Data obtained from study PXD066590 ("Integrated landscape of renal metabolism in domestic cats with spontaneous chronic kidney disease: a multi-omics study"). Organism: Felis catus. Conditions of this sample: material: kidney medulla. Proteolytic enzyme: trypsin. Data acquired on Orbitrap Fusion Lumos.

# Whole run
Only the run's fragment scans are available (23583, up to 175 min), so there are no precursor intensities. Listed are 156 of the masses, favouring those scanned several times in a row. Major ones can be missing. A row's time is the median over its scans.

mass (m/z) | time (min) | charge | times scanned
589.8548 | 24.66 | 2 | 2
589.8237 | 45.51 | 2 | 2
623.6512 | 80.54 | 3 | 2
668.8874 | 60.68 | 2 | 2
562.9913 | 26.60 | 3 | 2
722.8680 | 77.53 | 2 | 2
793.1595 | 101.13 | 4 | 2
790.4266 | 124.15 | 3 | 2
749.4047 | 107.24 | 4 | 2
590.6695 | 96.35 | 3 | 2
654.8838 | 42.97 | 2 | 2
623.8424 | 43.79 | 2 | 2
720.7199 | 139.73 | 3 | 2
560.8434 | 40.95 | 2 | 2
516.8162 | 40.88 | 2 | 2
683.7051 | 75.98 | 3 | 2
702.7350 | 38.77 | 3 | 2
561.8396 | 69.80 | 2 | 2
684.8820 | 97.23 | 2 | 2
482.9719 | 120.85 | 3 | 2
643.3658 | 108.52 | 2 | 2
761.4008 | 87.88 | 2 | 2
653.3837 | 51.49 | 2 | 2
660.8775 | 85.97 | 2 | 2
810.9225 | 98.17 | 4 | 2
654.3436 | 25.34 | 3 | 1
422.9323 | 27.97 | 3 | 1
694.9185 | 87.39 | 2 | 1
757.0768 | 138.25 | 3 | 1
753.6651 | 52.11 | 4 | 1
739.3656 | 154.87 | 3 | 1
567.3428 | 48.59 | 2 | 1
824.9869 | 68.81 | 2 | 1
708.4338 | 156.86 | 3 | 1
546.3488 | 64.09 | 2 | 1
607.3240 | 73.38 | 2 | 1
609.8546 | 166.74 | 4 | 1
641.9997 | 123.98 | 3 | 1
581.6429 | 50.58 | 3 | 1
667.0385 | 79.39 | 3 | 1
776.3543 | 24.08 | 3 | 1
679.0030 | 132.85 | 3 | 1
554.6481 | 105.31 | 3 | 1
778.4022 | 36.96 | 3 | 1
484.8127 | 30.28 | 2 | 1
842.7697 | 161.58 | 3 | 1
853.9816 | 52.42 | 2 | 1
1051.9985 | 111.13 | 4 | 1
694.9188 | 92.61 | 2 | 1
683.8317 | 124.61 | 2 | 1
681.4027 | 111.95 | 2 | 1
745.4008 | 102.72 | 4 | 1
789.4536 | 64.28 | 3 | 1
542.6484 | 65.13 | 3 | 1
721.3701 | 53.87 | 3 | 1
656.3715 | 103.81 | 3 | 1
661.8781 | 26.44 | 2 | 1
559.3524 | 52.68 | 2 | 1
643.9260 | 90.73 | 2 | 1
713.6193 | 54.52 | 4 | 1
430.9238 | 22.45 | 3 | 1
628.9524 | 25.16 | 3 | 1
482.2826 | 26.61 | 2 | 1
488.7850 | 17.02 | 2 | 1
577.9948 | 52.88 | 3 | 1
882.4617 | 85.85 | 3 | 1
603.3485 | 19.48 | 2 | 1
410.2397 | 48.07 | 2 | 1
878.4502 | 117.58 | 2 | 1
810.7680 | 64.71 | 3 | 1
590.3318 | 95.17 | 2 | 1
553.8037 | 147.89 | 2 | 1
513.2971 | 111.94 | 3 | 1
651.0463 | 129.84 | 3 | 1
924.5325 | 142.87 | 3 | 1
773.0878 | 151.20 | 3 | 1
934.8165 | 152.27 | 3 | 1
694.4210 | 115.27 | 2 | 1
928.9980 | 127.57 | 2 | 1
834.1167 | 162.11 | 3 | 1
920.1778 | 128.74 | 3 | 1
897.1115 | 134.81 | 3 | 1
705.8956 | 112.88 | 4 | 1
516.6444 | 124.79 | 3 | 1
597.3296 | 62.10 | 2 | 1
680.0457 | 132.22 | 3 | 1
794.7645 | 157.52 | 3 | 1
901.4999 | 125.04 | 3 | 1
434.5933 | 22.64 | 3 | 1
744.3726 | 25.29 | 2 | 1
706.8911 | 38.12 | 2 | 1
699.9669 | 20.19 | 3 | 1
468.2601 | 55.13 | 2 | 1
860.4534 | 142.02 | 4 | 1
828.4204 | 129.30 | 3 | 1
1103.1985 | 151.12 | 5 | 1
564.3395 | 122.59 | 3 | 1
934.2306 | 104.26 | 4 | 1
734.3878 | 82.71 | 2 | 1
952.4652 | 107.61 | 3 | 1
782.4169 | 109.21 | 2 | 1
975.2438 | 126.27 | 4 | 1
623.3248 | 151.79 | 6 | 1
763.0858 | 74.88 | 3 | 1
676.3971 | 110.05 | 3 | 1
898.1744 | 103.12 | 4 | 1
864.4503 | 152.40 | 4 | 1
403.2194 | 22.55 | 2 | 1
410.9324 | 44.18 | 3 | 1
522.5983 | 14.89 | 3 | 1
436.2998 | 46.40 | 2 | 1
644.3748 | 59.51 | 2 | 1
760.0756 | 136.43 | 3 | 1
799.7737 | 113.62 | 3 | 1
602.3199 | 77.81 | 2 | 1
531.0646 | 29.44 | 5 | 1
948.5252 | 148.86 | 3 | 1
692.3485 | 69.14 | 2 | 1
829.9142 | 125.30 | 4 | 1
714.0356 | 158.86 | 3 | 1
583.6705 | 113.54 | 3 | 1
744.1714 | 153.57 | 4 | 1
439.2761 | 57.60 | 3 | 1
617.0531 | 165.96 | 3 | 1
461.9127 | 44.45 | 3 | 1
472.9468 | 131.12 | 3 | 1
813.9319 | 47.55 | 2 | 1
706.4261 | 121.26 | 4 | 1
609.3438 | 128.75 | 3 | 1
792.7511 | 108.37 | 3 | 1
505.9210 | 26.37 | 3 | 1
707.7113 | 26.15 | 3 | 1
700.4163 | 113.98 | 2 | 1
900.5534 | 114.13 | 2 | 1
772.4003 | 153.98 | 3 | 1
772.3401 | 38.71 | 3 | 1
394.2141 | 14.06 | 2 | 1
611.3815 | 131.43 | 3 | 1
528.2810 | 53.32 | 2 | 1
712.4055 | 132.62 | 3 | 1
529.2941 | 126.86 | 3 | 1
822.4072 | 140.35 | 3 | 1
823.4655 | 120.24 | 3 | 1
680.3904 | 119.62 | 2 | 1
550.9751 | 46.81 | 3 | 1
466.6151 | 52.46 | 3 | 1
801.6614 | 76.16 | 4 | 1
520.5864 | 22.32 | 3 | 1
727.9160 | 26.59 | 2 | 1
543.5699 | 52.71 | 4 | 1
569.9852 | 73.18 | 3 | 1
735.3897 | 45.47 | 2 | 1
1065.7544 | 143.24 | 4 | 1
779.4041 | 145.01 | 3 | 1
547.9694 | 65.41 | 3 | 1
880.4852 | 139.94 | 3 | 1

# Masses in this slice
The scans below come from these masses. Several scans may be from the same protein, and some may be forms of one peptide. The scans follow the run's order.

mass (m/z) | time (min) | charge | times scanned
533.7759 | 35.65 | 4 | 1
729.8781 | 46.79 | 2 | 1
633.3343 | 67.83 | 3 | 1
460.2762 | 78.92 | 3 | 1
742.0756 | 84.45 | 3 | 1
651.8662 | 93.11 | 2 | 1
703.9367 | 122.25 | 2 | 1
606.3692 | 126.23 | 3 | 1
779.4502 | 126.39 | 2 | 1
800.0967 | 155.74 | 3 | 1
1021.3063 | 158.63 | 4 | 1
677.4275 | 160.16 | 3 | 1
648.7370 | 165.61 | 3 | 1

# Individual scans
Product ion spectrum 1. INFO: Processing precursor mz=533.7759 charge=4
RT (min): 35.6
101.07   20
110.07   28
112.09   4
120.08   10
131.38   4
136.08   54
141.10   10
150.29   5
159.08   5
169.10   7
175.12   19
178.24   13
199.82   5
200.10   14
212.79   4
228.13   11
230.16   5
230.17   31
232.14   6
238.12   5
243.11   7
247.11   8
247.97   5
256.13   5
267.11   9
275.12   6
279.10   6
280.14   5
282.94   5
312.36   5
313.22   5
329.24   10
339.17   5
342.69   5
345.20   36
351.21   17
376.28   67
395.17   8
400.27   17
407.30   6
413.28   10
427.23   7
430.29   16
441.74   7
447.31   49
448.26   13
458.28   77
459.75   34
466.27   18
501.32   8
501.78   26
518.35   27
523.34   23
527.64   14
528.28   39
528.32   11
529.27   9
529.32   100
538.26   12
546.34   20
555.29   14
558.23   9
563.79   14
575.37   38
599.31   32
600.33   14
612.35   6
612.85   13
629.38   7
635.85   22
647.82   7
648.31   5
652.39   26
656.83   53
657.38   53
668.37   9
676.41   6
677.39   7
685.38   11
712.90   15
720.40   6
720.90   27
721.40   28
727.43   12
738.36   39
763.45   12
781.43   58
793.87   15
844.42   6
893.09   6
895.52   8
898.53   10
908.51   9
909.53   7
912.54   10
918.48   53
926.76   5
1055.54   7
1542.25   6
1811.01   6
Peak labels: b3 = 529.32, b2 = 458.28, y1 = 376.28, y4 = 781.43, imm. Y = 136.08, b4 = 657.38, y5 = 918.48, y9++ = 656.83, y10++ = 738.36, y6++ = 528.28, b1 = 345.20, y5++ = 459.75, y8++ = 599.31, tag ion = 230.17, imm. H = 110.07, y3 = 652.39, y2 = 523.34, imm. Q = 101.07, a2 = 430.29, y11-NH3++ = 793.87, internal-AQ = 200.10, y7++ = 563.79, imm. F = 120.08, p-H2O++++ = 529.27, internal-HE = 267.11, internal-DAAH = 395.17, a3 = 501.32, y9-H2O++ = 647.82, y6 = 1055.54, a4 = 629.38, internal-YD = 279.10, internal-HH = 275.12, y9-NH3++ = 648.31, internal-AAH = 280.14
Call: [TMT6plex]-DLAQYDAAHHEEFK[TMT6plex]
Confidence: 99%
From: Nucleobindin-1 (NUCB1, A0ABI8A8E5)

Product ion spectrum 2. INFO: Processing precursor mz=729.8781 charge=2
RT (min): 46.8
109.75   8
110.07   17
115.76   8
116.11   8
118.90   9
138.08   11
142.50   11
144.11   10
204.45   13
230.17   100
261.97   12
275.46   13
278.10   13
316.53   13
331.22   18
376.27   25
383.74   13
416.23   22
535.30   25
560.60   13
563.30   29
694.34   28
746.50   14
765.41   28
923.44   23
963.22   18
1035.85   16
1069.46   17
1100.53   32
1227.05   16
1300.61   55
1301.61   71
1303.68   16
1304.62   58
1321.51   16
Peak labels: tag ion = 230.17, y8 = 1100.53, b3 = 563.30, y5 = 765.41, b4 = 694.34, y1 = 376.27, a3 = 535.30, b7 = 923.44, b2 = 416.23, a1 = 331.22
Call: [TMT6plex]-EGFMGTAC[Carbamidomethyl]K[TMT6plex]
Confidence: 99%
From: Tenascin C (TNC, A0ABI7X4E5)

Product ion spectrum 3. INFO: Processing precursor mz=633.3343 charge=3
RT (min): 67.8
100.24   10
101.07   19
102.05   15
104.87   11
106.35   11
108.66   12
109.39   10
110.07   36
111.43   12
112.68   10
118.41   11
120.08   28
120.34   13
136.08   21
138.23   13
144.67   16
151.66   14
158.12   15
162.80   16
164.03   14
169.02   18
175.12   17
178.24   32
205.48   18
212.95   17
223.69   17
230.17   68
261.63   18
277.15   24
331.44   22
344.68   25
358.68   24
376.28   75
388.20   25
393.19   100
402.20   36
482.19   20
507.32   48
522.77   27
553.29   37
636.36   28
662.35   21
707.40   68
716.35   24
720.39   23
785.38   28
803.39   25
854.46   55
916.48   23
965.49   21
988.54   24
Peak labels: b5-H2O++ = 393.19, y1 = 376.28, y4 = 707.40, tag ion = 230.17, y5 = 854.46, y2 = 507.32, b3 = 553.29, imm. H = 110.07, b5++ = 402.20, y3 = 636.36, b5-H2O = 785.38, imm. F = 120.08, b7++ = 522.77, b5 = 803.39, b4++ = 358.68, b3++ = 277.15, b4 = 716.35, b6 = 916.48, y6-NH3 = 965.49, imm. Y = 136.08, imm. Q = 101.07, imm. E = 102.05
Call: [TMT6plex]-GHEYSIQFAEMK[TMT6plex]
Confidence: 99%
From: Tenascin C (TNC, A0ABI7X4E5)

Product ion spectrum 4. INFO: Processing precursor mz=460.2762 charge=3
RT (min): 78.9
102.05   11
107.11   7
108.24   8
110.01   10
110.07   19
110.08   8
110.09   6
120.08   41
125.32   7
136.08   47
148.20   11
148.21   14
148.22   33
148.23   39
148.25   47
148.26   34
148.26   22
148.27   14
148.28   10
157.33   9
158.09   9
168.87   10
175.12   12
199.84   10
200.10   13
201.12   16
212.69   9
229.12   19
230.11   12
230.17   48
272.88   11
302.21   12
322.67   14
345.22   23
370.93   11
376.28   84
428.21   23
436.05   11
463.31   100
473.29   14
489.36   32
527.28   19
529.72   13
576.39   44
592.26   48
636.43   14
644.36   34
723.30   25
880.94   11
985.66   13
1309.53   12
Peak labels: y2 = 463.31, y1 = 376.28, tag ion = 230.17, imm. Y = 136.08, y3 = 576.39, b4 = 428.21, b5 = 527.28, b2 = 229.12, a2 = 201.12, imm. E = 102.05
Call: VEAQVYILSK[TMT6plex]
Confidence: 99%
From: Elongation factor Tu (TUFM, A0ABI7Z494)

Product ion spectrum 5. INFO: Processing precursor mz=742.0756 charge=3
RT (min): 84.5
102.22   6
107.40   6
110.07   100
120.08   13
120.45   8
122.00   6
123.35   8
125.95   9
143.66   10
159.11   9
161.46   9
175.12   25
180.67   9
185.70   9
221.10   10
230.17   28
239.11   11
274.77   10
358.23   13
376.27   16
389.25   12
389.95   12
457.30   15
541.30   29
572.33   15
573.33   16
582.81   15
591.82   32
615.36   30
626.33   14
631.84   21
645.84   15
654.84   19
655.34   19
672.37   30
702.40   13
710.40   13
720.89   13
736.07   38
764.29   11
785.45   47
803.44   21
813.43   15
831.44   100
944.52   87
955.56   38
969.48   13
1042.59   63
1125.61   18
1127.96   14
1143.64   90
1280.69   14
Peak labels: b6 = 831.44, imm. H = 110.07, y11 = 1143.64, b7 = 944.52, y10 = 1042.59, y7 = 785.45, y9 = 955.56, p-H2O+++ = 736.07, b9++ = 591.82, y6 = 672.37, b4 = 615.36, b8++ = 541.30, tag ion = 230.17, y1 = 175.12, y12-H2O++ = 631.84, a6 = 803.44, y6-NH3 = 655.34, b11-H2O++ = 654.84, y11++ = 572.33, b9-H2O++ = 582.81, b6-H2O = 813.43, b2 = 457.30, y12 = 1280.69, b10-H2O++ = 626.33, b1 = 358.23, b5 = 702.40, y3 = 389.25, internal-HT = 239.11, internal-HT-H2O = 221.10
Call: [TMT6plex]-QVSASELHTSGILGPETLR
Confidence: 99%
From: Epiplakin 1 (EPPK1, A0ABI7VST6)

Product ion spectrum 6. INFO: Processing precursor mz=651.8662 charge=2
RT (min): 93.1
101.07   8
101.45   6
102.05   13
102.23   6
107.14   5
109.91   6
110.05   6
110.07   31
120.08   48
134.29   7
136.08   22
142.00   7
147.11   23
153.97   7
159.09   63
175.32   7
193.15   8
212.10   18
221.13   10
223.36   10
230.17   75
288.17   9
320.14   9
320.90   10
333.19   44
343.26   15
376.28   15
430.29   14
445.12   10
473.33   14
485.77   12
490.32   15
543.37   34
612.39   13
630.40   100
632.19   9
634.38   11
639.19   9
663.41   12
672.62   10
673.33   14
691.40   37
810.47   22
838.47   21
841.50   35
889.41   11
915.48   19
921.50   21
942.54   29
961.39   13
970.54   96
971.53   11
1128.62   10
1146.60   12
Peak labels: b4 = 630.40, b7 = 970.54, tag ion = 230.17, y3 = 333.19, b3 = 543.37, a7 = 942.54, b1 = 343.26, y6 = 673.33, b4-H2O = 612.39, b9 = 1128.62, imm. Q = 101.07
Call: [TMT6plex]-LLSSPQN[Deamidated]ASR
Confidence: 90%
From: F5/8 type C domain-containing protein (F5, A0ABI7W9T0)

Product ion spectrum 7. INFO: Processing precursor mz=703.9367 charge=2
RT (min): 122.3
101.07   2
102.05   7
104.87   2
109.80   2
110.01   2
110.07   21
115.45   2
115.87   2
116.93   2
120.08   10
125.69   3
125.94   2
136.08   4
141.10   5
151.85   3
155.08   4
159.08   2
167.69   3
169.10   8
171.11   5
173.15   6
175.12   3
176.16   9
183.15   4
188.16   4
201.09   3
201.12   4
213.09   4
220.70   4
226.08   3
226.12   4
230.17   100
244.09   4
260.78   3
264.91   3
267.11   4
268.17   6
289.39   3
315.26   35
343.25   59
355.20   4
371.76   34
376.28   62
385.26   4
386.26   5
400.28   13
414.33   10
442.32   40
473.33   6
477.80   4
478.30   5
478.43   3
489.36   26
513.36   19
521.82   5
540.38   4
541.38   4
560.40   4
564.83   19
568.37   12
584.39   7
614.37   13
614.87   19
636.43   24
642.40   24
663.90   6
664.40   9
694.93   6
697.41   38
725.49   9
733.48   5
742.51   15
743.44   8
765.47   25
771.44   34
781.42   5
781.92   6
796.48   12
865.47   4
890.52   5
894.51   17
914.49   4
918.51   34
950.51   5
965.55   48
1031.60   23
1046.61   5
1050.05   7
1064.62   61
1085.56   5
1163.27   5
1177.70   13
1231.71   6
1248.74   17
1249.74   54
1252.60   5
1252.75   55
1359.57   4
Peak labels: tag ion = 230.17, y1 = 376.28, y7 = 1064.62, b1 = 343.25, y6 = 965.55, b2 = 442.32, a1 = 315.26, b5 = 771.44, b6 = 918.51, y2 = 489.36, y4 = 765.47, y3 = 636.43, b4 = 642.40, b7 = 1031.60, b3 = 513.36, y5 = 894.51, imm. F = 120.08, a2 = 414.33, imm. E = 102.05, p-H2O++ = 694.93, internal-VA = 171.11, y7-H2O = 1046.61, a6 = 890.52, internal-AE = 201.09
Call: [TMT6plex]-IVAEEFLK[TMT6plex]
Confidence: 99%
From: Actin related protein 2/3 complex subunit 4 (TPRG1L, A0ABI7WYR9)

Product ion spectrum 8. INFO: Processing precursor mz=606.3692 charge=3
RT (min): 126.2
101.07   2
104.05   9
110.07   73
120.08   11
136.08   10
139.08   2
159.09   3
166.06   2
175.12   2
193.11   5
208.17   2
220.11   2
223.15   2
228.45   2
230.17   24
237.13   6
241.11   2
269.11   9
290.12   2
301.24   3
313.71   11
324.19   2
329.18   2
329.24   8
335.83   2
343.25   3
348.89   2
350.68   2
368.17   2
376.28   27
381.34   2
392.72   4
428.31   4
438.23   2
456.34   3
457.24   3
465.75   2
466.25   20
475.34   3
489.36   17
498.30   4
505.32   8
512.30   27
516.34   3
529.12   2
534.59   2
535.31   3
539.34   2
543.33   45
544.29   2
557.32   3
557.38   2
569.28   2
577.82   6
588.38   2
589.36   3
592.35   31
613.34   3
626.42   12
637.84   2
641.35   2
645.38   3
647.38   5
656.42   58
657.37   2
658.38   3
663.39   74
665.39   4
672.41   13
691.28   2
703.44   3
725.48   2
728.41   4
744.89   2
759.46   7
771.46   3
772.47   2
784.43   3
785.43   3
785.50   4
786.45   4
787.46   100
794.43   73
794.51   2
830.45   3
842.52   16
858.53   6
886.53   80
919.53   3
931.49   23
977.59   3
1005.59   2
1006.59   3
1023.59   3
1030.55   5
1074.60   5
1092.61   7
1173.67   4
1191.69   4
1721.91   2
Peak labels: imm. H = 110.07, y1 = 376.28, tag ion = 230.17, y2 = 489.36, b6 = 842.52, b4 = 672.41, y3 = 626.42, y3++ = 313.71, imm. Y = 136.08, b8 = 1092.61, b8-H2O = 1074.60, b9 = 1191.69, b5 = 785.50, b9-H2O = 1173.67, b2 = 456.34, a7 = 977.59, b1 = 343.25, b7 isotope = 1006.59, b3 = 557.38, b7 = 1005.59, y5-H2O = 794.51, y4 = 725.48
Call: [TMT6plex]-LLTDLGYSVHIK[TMT6plex]
Confidence: 99%
From: Caspase-1 (CASP1, Q9MZV6)

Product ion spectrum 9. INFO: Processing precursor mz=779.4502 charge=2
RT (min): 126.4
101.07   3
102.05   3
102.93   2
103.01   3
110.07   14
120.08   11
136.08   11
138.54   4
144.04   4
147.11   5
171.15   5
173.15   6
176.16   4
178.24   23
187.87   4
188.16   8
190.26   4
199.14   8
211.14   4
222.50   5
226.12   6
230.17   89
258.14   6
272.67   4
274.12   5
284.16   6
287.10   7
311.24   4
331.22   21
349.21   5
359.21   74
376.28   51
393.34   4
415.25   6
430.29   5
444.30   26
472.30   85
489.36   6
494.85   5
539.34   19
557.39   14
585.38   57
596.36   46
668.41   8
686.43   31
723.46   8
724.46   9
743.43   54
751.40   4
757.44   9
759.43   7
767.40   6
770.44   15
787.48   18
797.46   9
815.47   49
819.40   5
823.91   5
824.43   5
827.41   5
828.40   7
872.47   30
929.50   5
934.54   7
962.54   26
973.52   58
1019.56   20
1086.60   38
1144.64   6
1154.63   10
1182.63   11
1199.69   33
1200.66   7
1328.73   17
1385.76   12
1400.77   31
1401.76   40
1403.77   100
Peak labels: tag ion = 230.17, b2 = 472.30, b1 = 359.21, y6 = 973.52, b3 = 585.38, y4 = 743.43, y1 = 376.28, b5 = 815.47, y3 = 596.36, y7 = 1086.60, y8 = 1199.69, b4 = 686.43, y5 = 872.47, b6 = 962.54, a2 = 444.30, a1 = 331.22, b7 = 1019.56, y2 = 539.34, a5 = 787.48, p-H2O++ = 770.44, a3 = 557.39, b8 = 1182.63, imm. Y = 136.08, imm. F = 120.08, a8 = 1154.63, b5-H2O = 797.46, b4-H2O = 668.41, a6 = 934.54, imm. E = 102.05
Call: [TMT6plex]-ELLTEFGYK[TMT6plex]
Confidence: 99%
From: Elongation factor Tu (TUFM, A0ABI7Z494)

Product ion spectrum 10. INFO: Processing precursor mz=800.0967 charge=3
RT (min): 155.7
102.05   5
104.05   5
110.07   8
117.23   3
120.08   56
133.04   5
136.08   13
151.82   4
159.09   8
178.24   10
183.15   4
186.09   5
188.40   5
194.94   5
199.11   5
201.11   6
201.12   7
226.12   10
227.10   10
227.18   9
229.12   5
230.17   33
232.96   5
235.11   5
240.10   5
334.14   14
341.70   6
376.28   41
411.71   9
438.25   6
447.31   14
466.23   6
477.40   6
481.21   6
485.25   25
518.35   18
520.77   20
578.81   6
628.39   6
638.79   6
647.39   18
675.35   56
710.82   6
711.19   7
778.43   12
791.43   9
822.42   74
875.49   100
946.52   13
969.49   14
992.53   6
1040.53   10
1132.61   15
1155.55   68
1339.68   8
Peak labels: y6 = 875.49, b6 = 822.42, b9 = 1155.55, b5 = 675.35, imm. F = 120.08, y1 = 376.28, tag ion = 230.17, y3 = 518.35, y4 = 647.39, internal-FAD = 334.14, y2 = 447.31, b7 = 969.49, y7 = 946.52, y5 = 778.43, b8 = 1040.53, b11 = 1339.68, internal-DI-CO = 201.12, y6++ = 438.25, internal-FFAD = 481.21, imm. E = 102.05, internal-DI = 229.12, imm. M = 104.05
Call: [TMT6plex]-SASAEFFADIALAPMEAAK[TMT6plex]
Confidence: 99%
From: Solute carrier family 25 member 3 (SLC25A3, A0ABI7Z9Q1)

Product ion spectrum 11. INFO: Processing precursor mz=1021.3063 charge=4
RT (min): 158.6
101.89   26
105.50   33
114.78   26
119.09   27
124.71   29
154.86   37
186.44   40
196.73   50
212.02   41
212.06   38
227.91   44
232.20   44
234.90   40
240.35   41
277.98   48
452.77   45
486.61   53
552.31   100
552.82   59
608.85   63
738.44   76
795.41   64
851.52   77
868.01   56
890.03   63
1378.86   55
Peak labels: b7++ = 552.31, b5 = 851.52, b4 = 738.44, b12++ = 795.41, y11++ = 890.03, b8++ = 608.85
Call: [TMT6plex]-TFFILHDINSDGVLDEQELEALFTK[TMT6plex]ELEK[TMT6plex] picked at isotope +1
Confidence: 60%
From: Nucleobindin-1 (NUCB1, A0ABI8A8E5), if the peptide is right

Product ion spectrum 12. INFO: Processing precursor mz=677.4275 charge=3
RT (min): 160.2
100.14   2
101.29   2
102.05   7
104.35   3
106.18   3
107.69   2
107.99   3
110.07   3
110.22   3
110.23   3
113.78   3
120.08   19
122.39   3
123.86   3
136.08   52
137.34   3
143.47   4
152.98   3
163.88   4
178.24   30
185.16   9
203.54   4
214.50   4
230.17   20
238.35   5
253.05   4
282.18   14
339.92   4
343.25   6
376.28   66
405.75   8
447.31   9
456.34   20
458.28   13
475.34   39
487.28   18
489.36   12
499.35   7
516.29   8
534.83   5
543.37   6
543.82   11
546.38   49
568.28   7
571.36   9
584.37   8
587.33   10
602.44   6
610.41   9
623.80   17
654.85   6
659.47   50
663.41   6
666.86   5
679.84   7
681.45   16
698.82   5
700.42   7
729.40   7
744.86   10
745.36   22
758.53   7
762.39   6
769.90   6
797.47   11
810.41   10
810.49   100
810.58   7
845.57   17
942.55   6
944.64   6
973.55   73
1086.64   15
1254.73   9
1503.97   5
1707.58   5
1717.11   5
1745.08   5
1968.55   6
Peak labels: b6 = 810.49, b7 = 973.55, y1 = 376.28, imm. Y = 136.08, y4 = 659.47, y3 = 546.38, y2 = 475.34, tag ion = 230.17, b2 = 456.34, y6 = 845.57, b5 = 681.45, b8 = 1086.64, b10-H2O = 1254.73, b4 = 610.41, y5 = 758.53, imm. E = 102.05, b1 = 343.25, y7 = 944.64
Call: [TMT6plex]-LLPGAEYLVSVIAVK[TMT6plex]
Confidence: 99%
From: Tenascin C (TNC, A0ABI7X4E5)

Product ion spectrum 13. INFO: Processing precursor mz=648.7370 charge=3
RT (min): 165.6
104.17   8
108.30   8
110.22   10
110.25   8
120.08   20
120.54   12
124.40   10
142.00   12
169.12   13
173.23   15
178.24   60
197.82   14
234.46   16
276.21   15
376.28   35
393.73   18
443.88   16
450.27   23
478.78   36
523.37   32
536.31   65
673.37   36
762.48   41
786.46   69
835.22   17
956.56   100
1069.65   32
Peak labels: b8 = 956.56, b6 = 786.46, y2 = 536.31, y4 = 762.48, b5 = 673.37, y1 = 376.28, b9 = 1069.65
Call: [TMT6plex]-DIASGLIGLLLIC[Carbamidomethyl]K[TMT6plex]
Confidence: 99%
From: F5/8 type C domain-containing protein (F5, A0ABI7W9T0)

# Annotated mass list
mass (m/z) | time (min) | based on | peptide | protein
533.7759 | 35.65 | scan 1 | [TMT6plex]-DLAQYDAAHHEEFK[TMT6plex] | NUCB1
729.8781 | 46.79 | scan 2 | [TMT6plex]-EGFMGTAC[Carbamidomethyl]K[TMT6plex] | TNC
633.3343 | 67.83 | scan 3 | [TMT6plex]-GHEYSIQFAEMK[TMT6plex] | TNC
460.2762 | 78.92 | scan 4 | VEAQVYILSK[TMT6plex] | TUFM
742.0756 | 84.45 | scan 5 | [TMT6plex]-QVSASELHTSGILGPETLR | EPPK1
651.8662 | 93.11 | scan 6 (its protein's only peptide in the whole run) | [TMT6plex]-LLSSPQN[Deamidated]ASR | F5/8 type C domain-containing protein (A0ABI7W9T0) (rests on one peptide)
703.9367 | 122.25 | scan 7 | [TMT6plex]-IVAEEFLK[TMT6plex] | TPRG1L
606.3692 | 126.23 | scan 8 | [TMT6plex]-LLTDLGYSVHIK[TMT6plex] | CASP1
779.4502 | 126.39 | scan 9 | [TMT6plex]-ELLTEFGYK[TMT6plex] | TUFM
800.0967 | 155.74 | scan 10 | [TMT6plex]-SASAEFFADIALAPMEAAK[TMT6plex] | SLC25A3
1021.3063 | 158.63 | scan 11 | [TMT6plex]-TFFILHDINSDGVLDEQELEALFTK[TMT6plex]ELEK[TMT6plex] picked at isotope +1 (uncertain) | NUCB1, if the peptide is right
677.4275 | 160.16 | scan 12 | [TMT6plex]-LLPGAEYLVSVIAVK[TMT6plex] | TNC
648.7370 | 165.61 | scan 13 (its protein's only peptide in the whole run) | [TMT6plex]-DIASGLIGLLLIC[Carbamidomethyl]K[TMT6plex] | F5/8 type C domain-containing protein (A0ABI7W9T0) (rests on one peptide)

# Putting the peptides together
- Scans 2, 3 and 12: 3 peptides of Tenascin C (TNC, A0ABI7X4E5). These scans cover residues 551-559, 1860-1874 and 2265-2276 of its 2292 residues.
- Scans 4 and 9: 2 peptides of Elongation factor Tu (TUFM, A0ABI7Z494). These scans cover residues 472-480 and 623-632 of its 723 residues.
- Scans 6 and 13: 2 peptides of F5/8 type C domain-containing protein (F5, A0ABI7W9T0). These scans cover residues 513-526 and 960-969 of its 2106 residues.